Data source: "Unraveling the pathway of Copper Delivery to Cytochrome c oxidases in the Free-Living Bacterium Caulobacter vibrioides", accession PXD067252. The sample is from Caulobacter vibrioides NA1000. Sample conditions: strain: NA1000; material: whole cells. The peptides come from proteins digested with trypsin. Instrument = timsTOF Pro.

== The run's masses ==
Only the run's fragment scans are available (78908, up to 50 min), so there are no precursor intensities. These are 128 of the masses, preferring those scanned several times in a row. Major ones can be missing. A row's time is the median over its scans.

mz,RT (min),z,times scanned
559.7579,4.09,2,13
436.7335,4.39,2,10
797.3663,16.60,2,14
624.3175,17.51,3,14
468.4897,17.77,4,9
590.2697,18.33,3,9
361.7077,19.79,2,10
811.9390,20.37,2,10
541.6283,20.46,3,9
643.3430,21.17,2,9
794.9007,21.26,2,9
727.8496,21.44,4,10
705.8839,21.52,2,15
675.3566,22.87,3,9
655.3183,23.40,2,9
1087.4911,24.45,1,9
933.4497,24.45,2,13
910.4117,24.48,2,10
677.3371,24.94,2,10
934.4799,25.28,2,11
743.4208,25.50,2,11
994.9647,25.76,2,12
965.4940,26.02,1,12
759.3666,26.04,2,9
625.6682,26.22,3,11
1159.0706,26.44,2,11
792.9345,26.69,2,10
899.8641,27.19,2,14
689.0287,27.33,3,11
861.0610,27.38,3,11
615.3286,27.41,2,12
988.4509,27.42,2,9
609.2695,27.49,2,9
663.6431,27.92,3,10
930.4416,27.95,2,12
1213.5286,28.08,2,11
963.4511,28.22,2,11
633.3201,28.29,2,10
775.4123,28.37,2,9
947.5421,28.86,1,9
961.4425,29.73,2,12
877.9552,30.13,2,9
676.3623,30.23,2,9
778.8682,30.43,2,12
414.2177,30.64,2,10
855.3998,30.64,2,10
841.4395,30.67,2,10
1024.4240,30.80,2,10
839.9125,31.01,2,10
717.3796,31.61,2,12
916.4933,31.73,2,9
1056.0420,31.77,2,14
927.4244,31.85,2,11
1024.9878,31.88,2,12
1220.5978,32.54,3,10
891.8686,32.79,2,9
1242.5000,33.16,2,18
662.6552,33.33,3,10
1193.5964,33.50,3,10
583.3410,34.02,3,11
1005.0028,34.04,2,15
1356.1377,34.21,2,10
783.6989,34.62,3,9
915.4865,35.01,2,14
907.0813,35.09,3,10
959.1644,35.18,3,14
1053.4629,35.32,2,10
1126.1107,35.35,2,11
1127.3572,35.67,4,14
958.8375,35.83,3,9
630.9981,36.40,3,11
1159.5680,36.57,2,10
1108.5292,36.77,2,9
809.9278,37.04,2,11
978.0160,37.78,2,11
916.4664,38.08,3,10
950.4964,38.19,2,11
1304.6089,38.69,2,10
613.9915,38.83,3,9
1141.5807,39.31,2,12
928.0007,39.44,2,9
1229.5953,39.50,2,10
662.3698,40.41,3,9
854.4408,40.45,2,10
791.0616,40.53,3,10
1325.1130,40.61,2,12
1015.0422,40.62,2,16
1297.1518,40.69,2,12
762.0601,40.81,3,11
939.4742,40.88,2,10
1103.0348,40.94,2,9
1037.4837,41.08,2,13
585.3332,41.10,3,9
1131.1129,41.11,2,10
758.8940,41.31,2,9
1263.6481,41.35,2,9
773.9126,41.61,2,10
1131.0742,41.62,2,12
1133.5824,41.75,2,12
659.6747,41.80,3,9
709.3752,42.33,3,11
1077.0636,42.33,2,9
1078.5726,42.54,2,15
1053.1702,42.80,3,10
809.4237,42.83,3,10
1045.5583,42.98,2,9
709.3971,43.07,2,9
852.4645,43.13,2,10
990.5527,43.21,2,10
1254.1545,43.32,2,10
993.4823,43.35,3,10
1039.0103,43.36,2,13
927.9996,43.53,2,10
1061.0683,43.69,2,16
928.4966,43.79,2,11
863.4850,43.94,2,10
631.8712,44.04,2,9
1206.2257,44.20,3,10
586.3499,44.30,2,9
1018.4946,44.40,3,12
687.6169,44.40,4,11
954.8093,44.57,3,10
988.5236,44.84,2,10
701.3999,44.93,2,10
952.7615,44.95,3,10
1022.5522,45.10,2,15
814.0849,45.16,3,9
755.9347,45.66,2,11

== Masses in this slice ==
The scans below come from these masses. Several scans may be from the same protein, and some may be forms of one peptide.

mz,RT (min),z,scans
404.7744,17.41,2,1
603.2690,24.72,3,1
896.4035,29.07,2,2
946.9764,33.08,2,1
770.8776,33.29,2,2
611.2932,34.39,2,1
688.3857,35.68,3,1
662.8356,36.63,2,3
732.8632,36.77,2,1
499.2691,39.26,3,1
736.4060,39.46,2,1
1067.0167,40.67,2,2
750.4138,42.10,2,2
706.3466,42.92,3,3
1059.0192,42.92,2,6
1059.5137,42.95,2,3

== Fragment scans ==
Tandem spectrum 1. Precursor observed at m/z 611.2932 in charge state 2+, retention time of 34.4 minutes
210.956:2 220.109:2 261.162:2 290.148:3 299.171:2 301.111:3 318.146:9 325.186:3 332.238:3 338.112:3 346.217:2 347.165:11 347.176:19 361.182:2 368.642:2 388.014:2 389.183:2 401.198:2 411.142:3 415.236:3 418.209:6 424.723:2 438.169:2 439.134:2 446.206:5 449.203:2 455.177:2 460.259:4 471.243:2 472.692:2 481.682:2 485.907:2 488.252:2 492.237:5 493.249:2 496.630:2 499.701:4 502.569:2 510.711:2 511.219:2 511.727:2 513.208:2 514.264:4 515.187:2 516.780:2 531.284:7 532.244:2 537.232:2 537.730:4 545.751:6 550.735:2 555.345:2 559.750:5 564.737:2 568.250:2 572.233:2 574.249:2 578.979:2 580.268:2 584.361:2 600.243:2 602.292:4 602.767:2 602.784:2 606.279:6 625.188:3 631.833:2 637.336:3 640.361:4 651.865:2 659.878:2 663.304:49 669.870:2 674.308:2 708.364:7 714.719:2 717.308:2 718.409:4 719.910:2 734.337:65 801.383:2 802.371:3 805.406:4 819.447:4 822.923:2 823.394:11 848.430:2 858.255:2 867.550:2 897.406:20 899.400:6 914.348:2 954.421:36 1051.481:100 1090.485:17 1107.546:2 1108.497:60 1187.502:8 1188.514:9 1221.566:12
Assigned peaks:
- internal PGY, 318.146
- b4, 325.186
- internal PGYA, 389.183
- y7²⁺, 449.203
- b5, 488.252
- y3, 492.237
- parent-H2O²⁺, 602.292
- parent-NH3²⁺, 602.784
- y4, 606.279
- y5, 663.304
- y6-NH3, 717.308
- y6, 734.337
- y7, 897.406
- b9-NH3, 899.400
- y8, 954.421
- y9, 1051.481
- y10, 1108.497
Ranking:
  IGPGYAGNWMR [99%]
Source protein: DegP/HtrA-family serine protease (CCNA_01341, A0A0H3C696)

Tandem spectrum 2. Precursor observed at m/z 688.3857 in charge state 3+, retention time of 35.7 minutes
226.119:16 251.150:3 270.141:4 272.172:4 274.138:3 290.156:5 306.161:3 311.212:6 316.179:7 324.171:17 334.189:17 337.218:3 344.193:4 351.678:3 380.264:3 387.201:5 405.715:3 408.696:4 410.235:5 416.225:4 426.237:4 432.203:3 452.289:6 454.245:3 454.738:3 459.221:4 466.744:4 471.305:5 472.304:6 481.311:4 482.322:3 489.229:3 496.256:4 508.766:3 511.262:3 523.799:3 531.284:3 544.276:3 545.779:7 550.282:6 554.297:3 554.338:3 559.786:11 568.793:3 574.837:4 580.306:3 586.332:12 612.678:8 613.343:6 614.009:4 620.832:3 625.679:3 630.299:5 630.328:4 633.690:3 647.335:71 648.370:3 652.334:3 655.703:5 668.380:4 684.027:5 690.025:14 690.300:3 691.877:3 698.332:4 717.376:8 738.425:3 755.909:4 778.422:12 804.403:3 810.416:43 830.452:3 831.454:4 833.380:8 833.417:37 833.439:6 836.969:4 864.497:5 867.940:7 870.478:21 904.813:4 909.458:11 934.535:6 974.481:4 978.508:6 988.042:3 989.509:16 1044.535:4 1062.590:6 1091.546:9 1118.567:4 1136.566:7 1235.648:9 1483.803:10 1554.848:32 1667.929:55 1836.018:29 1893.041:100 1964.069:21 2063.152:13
Assigned peaks:
- internal AGP, 226.119
- y2, 272.172
- y4, 471.305
- y5, 586.332
- y17³⁺, 612.678
- y12²⁺, 691.877
- y6, 717.376
- y7, 830.452
- y13, 1483.803
- y14, 1554.848
- y15, 1667.929
- y17, 1836.018
- y18, 1893.041
- y19, 1964.069
- parent, 2063.152
Ranking:
  VAGPALATRPVAEIMDAKPR [99%]
Source protein: CBS pair-family sensor histidine kinase/receiver domain protein (CCNA_03265, A0A0H3CCV4)

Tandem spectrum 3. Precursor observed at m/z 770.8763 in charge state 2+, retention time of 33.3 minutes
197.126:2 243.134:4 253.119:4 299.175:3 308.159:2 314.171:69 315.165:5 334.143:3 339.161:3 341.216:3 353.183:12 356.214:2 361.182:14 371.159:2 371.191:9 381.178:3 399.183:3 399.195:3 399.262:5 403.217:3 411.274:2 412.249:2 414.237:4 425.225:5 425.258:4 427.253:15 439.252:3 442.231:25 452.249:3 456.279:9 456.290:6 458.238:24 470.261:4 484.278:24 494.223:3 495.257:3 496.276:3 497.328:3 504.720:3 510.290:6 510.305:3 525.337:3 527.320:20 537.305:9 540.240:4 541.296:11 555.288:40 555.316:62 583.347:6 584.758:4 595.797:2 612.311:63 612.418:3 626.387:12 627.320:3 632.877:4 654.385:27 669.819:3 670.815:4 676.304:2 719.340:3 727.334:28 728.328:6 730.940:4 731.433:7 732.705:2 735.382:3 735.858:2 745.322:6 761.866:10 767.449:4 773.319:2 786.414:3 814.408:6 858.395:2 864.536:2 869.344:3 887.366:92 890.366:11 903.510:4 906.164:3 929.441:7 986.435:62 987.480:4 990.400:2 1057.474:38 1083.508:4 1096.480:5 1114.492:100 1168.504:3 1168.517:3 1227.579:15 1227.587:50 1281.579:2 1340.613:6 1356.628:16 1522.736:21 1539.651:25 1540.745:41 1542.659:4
Assigned peaks:
- internal LE, 243.134
- b3, 314.171
- internal LGAV, 341.216
- y3, 361.182
- internal ELGA, 371.191
- internal PPGE, 381.178
- a4, 399.262
- b4, 427.253
- a5, 456.279
- y4, 458.238
- b5, 484.278
- a6, 527.320
- b6-H2O, 537.305
- y5, 555.288
- b6, 555.316
- y6, 612.311
- a7, 626.387
- b7, 654.385
- y7, 727.334
- parent-H2O²⁺, 761.866
- a8, 786.414
- b8, 814.408
- y8, 887.366
- b9, 929.441
- y9, 986.435
- y10, 1057.474
- b11, 1083.508
- y11-H2O, 1096.480
- y11, 1114.492
- y12, 1227.579
- y13, 1356.628
- parent, 1540.745
Ranking:
  ALELGAVC(+57.02)DGPPGER [99%]
Source protein: Glyoxalase family protein (CCNA_00157, A0A0H3C5B2)

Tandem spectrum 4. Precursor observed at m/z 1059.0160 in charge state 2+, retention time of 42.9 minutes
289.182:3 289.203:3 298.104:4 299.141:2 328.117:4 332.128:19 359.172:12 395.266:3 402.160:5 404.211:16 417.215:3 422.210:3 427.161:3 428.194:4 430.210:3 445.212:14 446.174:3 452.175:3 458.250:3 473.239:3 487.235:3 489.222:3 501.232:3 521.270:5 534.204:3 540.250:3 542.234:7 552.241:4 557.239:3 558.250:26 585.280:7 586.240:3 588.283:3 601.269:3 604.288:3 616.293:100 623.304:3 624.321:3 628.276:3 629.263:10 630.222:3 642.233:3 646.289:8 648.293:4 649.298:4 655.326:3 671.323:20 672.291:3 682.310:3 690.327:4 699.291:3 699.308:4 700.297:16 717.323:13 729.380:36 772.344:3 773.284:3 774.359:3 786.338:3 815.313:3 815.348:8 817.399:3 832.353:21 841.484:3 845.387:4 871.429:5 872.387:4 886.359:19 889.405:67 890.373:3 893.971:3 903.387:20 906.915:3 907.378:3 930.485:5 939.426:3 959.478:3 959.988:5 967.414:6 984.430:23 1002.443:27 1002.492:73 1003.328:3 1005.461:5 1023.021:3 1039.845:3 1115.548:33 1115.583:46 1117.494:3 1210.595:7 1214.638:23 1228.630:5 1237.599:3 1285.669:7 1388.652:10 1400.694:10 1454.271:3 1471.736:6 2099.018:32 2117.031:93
Assigned peaks:
- y3, 289.182
- b3, 332.128
- internal MLN, 359.172
- y4, 404.211
- a4, 417.215
- b4, 445.212
- y5-H2O, 501.232
- b5-NH3, 542.234
- y6, 616.293
- b6-H2O, 628.276
- b6-NH3, 629.263
- b6, 646.289
- b7-H2O, 699.308
- b7-NH3, 700.297
- b7, 717.323
- y7, 729.380
- b8-NH3, 815.313
- b8, 832.353
- y8-NH3, 872.387
- b9-NH3, 886.359
- y8, 889.405
- b9, 903.387
- b10-H2O, 984.430
- b10, 1002.443
- y9, 1002.492
- b11, 1115.548
- y10, 1115.583
- b12-H2O, 1210.595
- y11, 1214.638
- b12, 1228.630
- y12, 1285.669
- b13, 1388.652
- y13, 1400.694
- y14, 1471.736
- parent, 2117.031
Ranking:
  AEMLNSADAVILC(+57.02)LPDDAAK [99%]
Source protein: N-acetyl-gamma-glutamyl-phosphate reductase (argC, B8H555)

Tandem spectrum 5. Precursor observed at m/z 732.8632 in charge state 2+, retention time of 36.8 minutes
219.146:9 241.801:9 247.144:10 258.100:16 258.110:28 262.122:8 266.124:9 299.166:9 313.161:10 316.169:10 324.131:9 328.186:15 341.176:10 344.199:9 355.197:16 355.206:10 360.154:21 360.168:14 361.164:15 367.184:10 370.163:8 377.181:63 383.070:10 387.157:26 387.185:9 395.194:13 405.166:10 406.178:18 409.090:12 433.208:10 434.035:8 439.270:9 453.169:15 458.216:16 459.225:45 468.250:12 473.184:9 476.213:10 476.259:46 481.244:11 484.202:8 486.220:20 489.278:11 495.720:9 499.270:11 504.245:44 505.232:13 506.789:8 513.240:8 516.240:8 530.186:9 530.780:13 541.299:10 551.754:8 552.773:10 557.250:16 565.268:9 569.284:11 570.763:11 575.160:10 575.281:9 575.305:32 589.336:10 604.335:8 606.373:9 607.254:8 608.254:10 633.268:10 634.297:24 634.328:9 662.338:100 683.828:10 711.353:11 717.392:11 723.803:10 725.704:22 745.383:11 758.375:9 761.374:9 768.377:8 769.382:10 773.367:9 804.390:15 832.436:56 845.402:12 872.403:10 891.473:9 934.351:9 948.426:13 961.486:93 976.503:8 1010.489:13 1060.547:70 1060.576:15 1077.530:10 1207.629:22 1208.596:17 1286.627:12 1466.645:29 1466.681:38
Assigned peaks:
- b3, 258.110
- internal VEV, 328.186
- y7²⁺, 367.184
- internal EVAS, 387.185
- y9²⁺, 481.244
- b5, 504.245
- y10²⁺, 530.780
- y5, 575.305
- y6, 662.338
- y8, 832.436
- b9-H2O, 872.403
- y9, 961.486
- y10, 1060.547
- y11, 1207.629
Ranking:
  GEAFVEVASLDEAK [99%]
Source protein: N-acetyl-gamma-glutamyl-phosphate reductase (argC, B8H555)

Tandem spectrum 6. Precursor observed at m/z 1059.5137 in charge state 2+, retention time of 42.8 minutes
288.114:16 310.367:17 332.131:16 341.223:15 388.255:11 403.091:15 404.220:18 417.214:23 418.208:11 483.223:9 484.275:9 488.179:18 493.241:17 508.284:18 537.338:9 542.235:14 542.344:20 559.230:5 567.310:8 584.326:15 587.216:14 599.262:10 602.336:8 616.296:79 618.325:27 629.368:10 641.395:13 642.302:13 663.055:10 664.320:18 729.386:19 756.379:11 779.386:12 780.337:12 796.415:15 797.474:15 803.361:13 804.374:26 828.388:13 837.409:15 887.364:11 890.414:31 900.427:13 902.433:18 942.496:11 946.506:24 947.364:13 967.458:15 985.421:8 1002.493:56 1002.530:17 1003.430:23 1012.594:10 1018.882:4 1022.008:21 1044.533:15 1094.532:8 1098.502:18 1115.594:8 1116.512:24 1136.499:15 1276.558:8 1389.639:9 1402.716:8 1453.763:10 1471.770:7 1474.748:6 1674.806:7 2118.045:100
Compared with scan 4, this peptide measures about 1.00 Da heavier. The peaks in common include that scan's b3, y4, y6, y7, y9 and y10. Shifted by that mass: that scan's b10 to 1003.430, b13 to 1389.639.
Assigned peaks:
- b3, 332.131
- y4, 404.220
- b5-H2O, 542.235
- y6-NH3, 599.262
- y6, 616.296
- y7, 729.386
- y16-H2O²⁺, 828.388
- y16²⁺, 837.409
- b10-H2O, 985.421
- y9, 1002.493
- b10, 1003.430
- b11-H2O, 1098.502
- y10, 1115.594
- b11, 1116.512
- b13, 1389.639
- y14-H2O, 1453.763
- y14, 1471.770
Ranking:
  AEMLN(+0.98)SADAVILC(+57.02)LPDDAAK [85%]
Source protein: N-acetyl-gamma-glutamyl-phosphate reductase (argC, B8H555)

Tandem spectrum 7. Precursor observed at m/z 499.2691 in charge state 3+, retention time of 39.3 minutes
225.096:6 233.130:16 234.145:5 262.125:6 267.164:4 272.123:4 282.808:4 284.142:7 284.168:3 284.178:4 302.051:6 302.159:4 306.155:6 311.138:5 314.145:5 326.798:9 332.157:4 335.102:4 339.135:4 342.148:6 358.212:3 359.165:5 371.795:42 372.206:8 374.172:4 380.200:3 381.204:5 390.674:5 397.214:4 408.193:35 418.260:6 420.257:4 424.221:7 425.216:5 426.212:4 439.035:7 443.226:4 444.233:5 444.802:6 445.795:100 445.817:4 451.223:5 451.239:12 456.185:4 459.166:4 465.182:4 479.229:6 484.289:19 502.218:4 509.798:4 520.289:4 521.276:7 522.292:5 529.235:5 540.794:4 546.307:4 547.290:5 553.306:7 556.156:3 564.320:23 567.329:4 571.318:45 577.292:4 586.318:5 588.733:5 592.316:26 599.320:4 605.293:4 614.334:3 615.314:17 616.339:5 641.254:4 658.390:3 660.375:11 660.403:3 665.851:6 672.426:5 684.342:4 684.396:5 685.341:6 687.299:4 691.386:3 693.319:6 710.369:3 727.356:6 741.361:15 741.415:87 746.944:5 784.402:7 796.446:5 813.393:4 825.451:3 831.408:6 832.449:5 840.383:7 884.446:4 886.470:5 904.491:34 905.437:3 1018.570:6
Assigned peaks:
- y2, 284.168
- b3-H2O, 314.145
- b3, 332.157
- internal PYF, 408.193
- internal YFI, 424.221
- internal SLSH, 425.216
- y8-NH3²⁺, 444.233
- b4, 479.229
- y4, 484.289
- internal PYFI, 521.276
- y5-H2O, 553.306
- a5, 564.320
- y5, 571.318
- b5, 592.316
- internal PYFIY, 684.342
- y6, 684.396
- internal PYFIYG, 741.361
- y7, 741.415
- y8-H2O, 886.470
- y8, 904.491
Ranking:
  APYFIYGLSLSHK [99%]
Source protein: N-acetyl-gamma-glutamyl-phosphate reductase (argC, B8H555)

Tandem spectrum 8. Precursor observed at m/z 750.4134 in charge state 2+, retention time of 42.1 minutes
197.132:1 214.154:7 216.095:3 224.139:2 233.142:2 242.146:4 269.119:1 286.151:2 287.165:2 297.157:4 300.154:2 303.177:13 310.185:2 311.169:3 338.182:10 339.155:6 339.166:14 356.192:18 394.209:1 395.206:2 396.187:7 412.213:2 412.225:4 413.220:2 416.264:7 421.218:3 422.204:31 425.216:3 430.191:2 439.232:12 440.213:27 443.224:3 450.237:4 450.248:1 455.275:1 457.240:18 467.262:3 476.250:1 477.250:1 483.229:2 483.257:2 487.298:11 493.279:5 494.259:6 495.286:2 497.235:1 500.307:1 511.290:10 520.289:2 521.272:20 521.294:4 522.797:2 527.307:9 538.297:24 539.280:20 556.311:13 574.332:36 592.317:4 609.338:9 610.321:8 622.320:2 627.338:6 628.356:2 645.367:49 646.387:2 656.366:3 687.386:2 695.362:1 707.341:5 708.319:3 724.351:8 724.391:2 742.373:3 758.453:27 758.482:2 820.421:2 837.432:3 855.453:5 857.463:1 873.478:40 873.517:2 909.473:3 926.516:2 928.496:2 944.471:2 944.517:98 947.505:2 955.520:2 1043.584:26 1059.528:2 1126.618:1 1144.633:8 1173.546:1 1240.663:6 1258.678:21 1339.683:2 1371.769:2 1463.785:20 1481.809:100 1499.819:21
Assigned peaks:
- a2, 214.154
- b2-H2O, 224.139
- b2, 242.146
- y3-NH3, 286.151
- internal ADL, 300.154
- y3, 303.177
- b3-H2O, 338.182
- b3-NH3, 339.166
- b3, 356.192
- y4, 416.264
- b4-H2O, 439.232
- b4-NH3, 440.213
- b4, 457.240
- y5, 487.298
- b5-H2O, 538.297
- b5-NH3, 539.280
- b5, 556.311
- y6, 574.332
- b6-H2O, 609.338
- b6-NH3, 610.321
- y7, 645.367
- b7, 742.373
- y8, 758.453
- b8, 855.453
- y9, 873.478
- b9-NH3, 909.473
- y10-H2O, 926.516
- y10, 944.517
- y11, 1043.584
- y12-H2O, 1126.618
- y12, 1144.633
- y13-H2O, 1240.663
- y13, 1258.678
- y14, 1371.769
- parent, 1499.819
Ranking:
  QINTVADLASAIAGR [99%]
Source protein: DegP/HtrA-family serine protease (CCNA_01341, A0A0H3C696)

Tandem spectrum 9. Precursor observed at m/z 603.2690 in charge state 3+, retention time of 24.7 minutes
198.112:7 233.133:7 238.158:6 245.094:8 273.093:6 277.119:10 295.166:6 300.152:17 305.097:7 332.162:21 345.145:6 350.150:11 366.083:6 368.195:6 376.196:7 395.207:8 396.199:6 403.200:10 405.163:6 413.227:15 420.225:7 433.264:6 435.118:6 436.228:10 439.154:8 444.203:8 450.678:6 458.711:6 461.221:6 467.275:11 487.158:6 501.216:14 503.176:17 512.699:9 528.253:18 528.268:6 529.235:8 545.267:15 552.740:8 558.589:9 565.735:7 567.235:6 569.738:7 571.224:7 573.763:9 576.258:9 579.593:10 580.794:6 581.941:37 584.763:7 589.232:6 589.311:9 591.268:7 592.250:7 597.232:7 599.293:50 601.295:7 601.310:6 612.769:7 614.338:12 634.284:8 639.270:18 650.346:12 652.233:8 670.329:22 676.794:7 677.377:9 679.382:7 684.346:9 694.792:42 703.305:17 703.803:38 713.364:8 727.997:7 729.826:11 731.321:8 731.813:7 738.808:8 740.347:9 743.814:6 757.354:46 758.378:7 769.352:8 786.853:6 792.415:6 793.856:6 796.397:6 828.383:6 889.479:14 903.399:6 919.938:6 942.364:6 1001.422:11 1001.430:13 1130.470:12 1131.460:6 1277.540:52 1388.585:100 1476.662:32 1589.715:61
Assigned peaks:
- y3-H2O²⁺, 198.112
- internal FE, 277.119
- y5²⁺, 300.152
- b3, 332.162
- y3-NH3, 396.199
- b4, 403.200
- y3, 413.227
- y9²⁺, 501.216
- y4, 528.253
- y10²⁺, 565.735
- y15³⁺, 579.593
- y5, 599.293
- y11²⁺, 639.270
- y6, 670.329
- y12-NH3²⁺, 694.792
- y12²⁺, 703.305
- y13-H2O²⁺, 729.826
- y13²⁺, 738.808
- y7, 757.354
- y14-NH3²⁺, 786.853
- y9, 1001.430
- y10, 1130.470
- y11, 1277.540
- y12-NH3, 1388.585
- y13, 1476.662
- y14, 1589.715
Ranking:
  AM(+15.99)IAQFEDESAADHTR [99%]
Source protein: N-acetyl-gamma-glutamyl-phosphate reductase (argC, B8H555)

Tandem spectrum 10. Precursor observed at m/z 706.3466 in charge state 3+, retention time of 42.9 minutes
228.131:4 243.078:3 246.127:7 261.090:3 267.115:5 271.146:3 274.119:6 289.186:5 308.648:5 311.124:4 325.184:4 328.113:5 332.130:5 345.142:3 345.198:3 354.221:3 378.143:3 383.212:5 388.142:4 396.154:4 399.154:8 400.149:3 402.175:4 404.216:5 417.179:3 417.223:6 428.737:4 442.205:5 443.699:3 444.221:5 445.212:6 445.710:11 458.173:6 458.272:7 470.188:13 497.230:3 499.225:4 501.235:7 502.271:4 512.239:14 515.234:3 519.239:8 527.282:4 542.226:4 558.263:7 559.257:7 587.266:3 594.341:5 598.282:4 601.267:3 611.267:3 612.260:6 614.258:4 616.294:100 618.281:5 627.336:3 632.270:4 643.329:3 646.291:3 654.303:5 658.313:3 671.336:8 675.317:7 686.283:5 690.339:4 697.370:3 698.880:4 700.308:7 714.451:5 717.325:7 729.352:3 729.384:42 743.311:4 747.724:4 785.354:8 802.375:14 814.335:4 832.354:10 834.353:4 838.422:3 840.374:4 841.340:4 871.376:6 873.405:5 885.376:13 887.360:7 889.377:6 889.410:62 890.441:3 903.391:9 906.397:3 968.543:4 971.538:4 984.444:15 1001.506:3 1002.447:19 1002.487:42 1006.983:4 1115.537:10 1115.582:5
Same neutral mass as scan 4, at another charge and at about the same time. Recurring here: that scan's b11, y3, y4, y6, y7, y8, y9 and y10.
Assigned peaks:
- internal EM-H2O, 243.078
- internal EM, 261.090
- y3, 289.186
- y6²⁺, 308.648
- internal PDD, 328.113
- b3, 332.130
- internal SADA, 345.142
- internal PDDA, 399.154
- y4, 404.216
- b4, 445.212
- internal PDDAA, 470.188
- y5-H2O, 501.235
- y5, 519.239
- b5-NH3, 542.226
- b5, 559.257
- y6-H2O, 598.282
- y6, 616.294
- b6, 646.291
- b7-NH3, 700.308
- b7, 717.325
- y7, 729.384
- b8-H2O, 814.335
- b8, 832.354
- b9-H2O, 885.376
- y8, 889.410
- b9, 903.391
- b10-H2O, 984.444
- b10, 1002.447
- y9, 1002.487
- b11, 1115.537
- y10, 1115.582
Ranking:
  AEMLNSADAVILC(+57.02)LPDDAAK [99%]
Source protein: N-acetyl-gamma-glutamyl-phosphate reductase (argC, B8H555)

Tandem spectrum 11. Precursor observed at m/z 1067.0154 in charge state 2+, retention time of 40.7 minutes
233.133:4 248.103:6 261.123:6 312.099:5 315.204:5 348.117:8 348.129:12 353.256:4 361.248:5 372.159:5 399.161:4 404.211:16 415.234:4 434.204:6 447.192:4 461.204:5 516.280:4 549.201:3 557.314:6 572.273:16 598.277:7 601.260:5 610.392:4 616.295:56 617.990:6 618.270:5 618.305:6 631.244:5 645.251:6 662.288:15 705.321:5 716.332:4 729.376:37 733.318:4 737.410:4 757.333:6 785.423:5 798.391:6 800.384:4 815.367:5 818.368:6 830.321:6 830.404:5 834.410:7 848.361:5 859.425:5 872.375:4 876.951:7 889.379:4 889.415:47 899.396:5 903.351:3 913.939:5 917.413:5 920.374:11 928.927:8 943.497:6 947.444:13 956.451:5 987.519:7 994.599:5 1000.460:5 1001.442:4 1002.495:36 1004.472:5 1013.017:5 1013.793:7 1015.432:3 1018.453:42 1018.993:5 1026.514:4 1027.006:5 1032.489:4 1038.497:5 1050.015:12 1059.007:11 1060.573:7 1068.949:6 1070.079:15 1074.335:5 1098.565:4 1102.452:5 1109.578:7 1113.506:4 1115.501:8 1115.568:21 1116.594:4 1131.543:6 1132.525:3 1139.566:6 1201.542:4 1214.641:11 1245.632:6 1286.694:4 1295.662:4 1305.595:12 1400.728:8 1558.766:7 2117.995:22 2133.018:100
Against scan 10, the neutral mass is about 16.00 Da heavier. The peaks in common include that scan's y4, y6, y7, y8, y9 and y10. Moved by the same mass: scan 10's b4 to 461.204, b6 to 662.288, b7 to 733.318, b8 to 848.361, b10 to 1018.453.
Assigned peaks:
- b3, 348.117
- y4, 404.211
- b4, 461.204
- y6-H2O, 598.277
- y6, 616.295
- b6-NH3, 645.251
- b6, 662.288
- a7, 705.321
- y7, 729.376
- b7, 733.318
- b8-H2O, 830.321
- b8, 848.361
- y8-NH3, 872.375
- y8, 889.415
- b10-H2O, 1000.460
- b10-NH3, 1001.442
- y9, 1002.495
- b10, 1018.453
- y10-NH3, 1098.565
- b11-H2O, 1113.506
- y10, 1115.568
- b11, 1131.543
- y11, 1214.641
- y13, 1400.728
- y15, 1558.766
- parent, 2133.018
Ranking:
  AEM(+15.99)LNSADAVILC(+57.02)LPDDAAK [99%]
Source protein: N-acetyl-gamma-glutamyl-phosphate reductase (argC, B8H555)

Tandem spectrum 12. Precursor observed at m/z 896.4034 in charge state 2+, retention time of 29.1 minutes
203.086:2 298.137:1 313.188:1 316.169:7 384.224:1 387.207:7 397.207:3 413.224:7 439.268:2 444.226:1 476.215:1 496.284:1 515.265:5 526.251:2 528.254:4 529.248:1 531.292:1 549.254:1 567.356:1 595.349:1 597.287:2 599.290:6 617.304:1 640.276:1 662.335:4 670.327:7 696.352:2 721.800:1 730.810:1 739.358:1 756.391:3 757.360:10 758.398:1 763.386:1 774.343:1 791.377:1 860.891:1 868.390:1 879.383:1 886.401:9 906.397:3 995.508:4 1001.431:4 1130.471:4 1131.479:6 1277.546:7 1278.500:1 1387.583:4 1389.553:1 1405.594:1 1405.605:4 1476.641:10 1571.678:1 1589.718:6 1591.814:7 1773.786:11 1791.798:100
Relative to scan 9, this peptide measures about 15.99 Da lighter. Shared peaks include that scan's y5, y6, y7, y9, y10, y11, y13 and y14. Moved by the same mass: scan 9's b3 to 316.169, b4 to 387.207.
Assigned peaks:
- b2, 203.086
- internal IAQ, 313.188
- b3, 316.169
- b4, 387.207
- y3, 413.224
- internal MIAQ, 444.226
- internal AQFE, 476.215
- b5, 515.265
- y4, 528.254
- y5, 599.290
- b6, 662.335
- y6, 670.327
- y7-H2O, 739.358
- y7, 757.360
- a7, 763.386
- b7-NH3, 774.343
- b7, 791.377
- y15²⁺, 860.891
- y8-H2O, 868.390
- y8, 886.401
- b8, 906.397
- y9, 1001.431
- y10, 1130.471
- y10 iso1, 1131.479
- y11, 1277.546
- y12-H2O, 1387.583
- y12, 1405.594
- y13, 1476.641
- y14, 1589.718
- parent, 1791.798
Ranking:
  AMIAQFEDESAADHTR [99%]
Source protein: N-acetyl-gamma-glutamyl-phosphate reductase (argC, B8H555)

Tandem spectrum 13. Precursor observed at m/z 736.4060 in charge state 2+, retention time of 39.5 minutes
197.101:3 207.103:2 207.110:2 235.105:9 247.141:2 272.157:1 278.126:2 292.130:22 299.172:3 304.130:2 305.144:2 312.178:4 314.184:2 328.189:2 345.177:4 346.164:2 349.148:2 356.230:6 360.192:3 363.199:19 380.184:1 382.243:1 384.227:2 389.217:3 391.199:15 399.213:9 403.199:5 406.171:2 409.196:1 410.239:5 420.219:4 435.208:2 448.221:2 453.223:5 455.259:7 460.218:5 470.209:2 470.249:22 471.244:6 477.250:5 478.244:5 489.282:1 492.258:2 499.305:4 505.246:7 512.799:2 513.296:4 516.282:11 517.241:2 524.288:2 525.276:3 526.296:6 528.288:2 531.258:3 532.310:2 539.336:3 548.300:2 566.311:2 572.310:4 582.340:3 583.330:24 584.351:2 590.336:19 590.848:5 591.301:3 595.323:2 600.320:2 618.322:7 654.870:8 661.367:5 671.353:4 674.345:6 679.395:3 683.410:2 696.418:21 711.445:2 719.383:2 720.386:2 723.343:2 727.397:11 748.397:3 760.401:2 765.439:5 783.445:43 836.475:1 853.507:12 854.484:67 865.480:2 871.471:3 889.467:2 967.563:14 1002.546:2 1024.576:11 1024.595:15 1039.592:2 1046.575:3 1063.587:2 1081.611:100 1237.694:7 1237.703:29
Assigned peaks:
- a2, 207.110
- b2, 235.105
- b3, 292.130
- internal GGLA, 299.172
- y2, 312.178
- b4, 391.199
- y3, 399.213
- b5, 448.221
- y4-NH3, 453.223
- y4, 470.249
- b6, 505.246
- y10²⁺, 512.799
- y11-H2O²⁺, 532.310
- y5-NH3, 566.311
- y12-NH3²⁺, 582.340
- y5, 583.330
- y12²⁺, 590.848
- b7-H2O, 600.320
- b7, 618.322
- y14²⁺, 654.870
- b8-H2O, 671.353
- y6-NH3, 679.395
- y6, 696.418
- parent-H2O²⁺, 727.397
- y7-H2O, 765.439
- y7, 783.445
- y8-H2O, 836.475
- y8, 854.484
- b10-H2O, 871.471
- b10, 889.467
- y9, 967.563
- b11, 1002.546
- y10, 1024.595
- y11-H2O, 1063.587
- y11, 1081.611
- y13, 1237.703
Ranking:
  YAGVGGLASLLASHR [99%]
Source protein: CBS pair-family sensor histidine kinase/receiver domain protein (CCNA_03265, A0A0H3CCV4)

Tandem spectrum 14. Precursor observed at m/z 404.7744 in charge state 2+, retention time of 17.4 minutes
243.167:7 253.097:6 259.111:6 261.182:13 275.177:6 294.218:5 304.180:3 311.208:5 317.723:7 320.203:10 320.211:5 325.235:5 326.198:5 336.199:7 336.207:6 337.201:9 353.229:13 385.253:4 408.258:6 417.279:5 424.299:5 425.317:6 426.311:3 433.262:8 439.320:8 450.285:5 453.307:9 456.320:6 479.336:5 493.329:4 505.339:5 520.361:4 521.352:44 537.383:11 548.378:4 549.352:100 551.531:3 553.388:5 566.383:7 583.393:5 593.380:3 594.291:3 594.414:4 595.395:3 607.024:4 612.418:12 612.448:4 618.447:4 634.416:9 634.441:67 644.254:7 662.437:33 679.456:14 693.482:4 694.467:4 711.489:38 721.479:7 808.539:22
Assigned peaks:
- y2-NH3, 243.167
- b5²⁺, 275.177
- a3, 325.235
- b3-NH3, 336.207
- b3, 353.229
- b4-NH3, 433.262
- b4, 450.285
- y4, 456.320
- b5, 549.352
- y5-NH3, 595.395
- y5, 612.418
- a6, 634.441
- b6, 662.437
- y6-NH3, 694.467
- y6, 711.489
- parent, 808.539
Ranking:
  PVRPVLK [99%]
Source protein: Pirin-like protein CC_0481 (CC_0481, P58112)

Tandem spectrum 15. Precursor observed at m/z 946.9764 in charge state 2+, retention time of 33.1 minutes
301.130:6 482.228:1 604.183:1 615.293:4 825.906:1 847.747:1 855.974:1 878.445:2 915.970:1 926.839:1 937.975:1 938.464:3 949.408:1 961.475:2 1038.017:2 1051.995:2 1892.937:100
Assigned peaks:
- b2, 301.130
- b5, 615.293
- y16²⁺, 878.445
- parent-H2O²⁺, 937.975
- parent-NH3²⁺, 938.464
- y9, 961.475
- parent, 1892.937
Ranking:
  HYKGEAFVEVASLDEAK [90%]
Source protein: N-acetyl-gamma-glutamyl-phosphate reductase (argC, B8H555)

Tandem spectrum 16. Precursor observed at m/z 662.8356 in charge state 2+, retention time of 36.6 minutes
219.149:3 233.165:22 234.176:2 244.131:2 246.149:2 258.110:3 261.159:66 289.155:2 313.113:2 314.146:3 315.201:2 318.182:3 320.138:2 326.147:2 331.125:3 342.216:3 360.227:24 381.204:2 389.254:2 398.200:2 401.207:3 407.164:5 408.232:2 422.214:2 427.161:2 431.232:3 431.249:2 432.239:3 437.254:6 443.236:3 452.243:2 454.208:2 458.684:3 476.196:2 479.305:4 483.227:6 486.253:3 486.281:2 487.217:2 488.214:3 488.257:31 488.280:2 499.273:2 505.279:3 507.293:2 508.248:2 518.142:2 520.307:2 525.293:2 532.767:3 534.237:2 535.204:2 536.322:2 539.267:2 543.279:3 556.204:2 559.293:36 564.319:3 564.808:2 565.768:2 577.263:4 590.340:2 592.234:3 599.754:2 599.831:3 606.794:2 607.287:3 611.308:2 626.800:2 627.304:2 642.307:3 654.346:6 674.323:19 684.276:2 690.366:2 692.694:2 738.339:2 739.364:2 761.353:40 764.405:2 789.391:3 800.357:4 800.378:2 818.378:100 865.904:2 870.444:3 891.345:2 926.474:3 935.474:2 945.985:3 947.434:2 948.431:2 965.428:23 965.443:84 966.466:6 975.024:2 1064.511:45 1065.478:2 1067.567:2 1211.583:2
Assigned peaks:
- a2, 233.165
- b2, 261.159
- internal AGGQ, 314.146
- internal GSDA, 331.125
- b3-H2O, 342.216
- b3, 360.227
- y4, 431.232
- y10²⁺, 483.227
- y5, 488.257
- b4, 507.293
- y11²⁺, 532.767
- a5, 536.322
- y6, 559.293
- b5, 564.319
- y7, 674.323
- y8, 761.353
- y9-H2O, 800.357
- y9, 818.378
- y10-H2O, 947.434
- y10-NH3, 948.431
- y10, 965.443
- y11, 1064.511
- y12, 1211.583
Ranking:
  LFVFGSDAGGQAR [99%]
Source protein: N-acetyl-gamma-glutamyl-phosphate reductase (argC, B8H555)

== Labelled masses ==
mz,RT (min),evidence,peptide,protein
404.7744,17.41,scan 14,PVRPVLK,CC_0481
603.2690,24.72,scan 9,AM(+15.99)IAQFEDESAADHTR,argC
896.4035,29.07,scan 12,AMIAQFEDESAADHTR,argC
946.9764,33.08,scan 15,HYKGEAFVEVASLDEAK,argC
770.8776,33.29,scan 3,ALELGAVC(+57.02)DGPPGER,Glyoxalase family protein (A0A0H3C5B2)
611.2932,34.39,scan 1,IGPGYAGNWMR,DegP/HtrA-family serine protease (A0A0H3C696)
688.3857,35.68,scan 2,VAGPALATRPVAEIMDAKPR,CBS pair-family sensor histidine kinase/receiver domain protein (A0A0H3CCV4)
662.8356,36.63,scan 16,LFVFGSDAGGQAR,argC
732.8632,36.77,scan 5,GEAFVEVASLDEAK,argC
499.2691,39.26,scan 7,APYFIYGLSLSHK,argC
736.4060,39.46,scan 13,YAGVGGLASLLASHR,CBS pair-family sensor histidine kinase/receiver domain protein (A0A0H3CCV4)
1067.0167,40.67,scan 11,AEM(+15.99)LNSADAVILC(+57.02)LPDDAAK,argC
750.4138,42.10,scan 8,QINTVADLASAIAGR,DegP/HtrA-family serine protease (A0A0H3C696)
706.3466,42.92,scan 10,AEMLNSADAVILC(+57.02)LPDDAAK,argC
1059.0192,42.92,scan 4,AEMLNSADAVILC(+57.02)LPDDAAK,argC
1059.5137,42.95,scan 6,AEMLN(+0.98)SADAVILC(+57.02)LPDDAAK,argC

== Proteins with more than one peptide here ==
- Scans 1 and 8: 2 peptides of DegP/HtrA-family serine protease (CCNA_01341, A0A0H3C696). These scans cover residues 417-427 and 439-453 of its 472 residues.
- Scans 2 and 13: 2 peptides of CBS pair-family sensor histidine kinase/receiver domain protein (CCNA_03265, A0A0H3CCV4). These scans cover residues 59-78 and 114-128 of its 510 residues.
- Scans 4, 5, 6, 7, 9, 10, 11, 12, 15 and 16: 6 peptides of N-acetyl-gamma-glutamyl-phosphate reductase (argC, B8H555). These scans cover residues 47-66, 156-184, 239-255 and 273-285 of its 317 residues.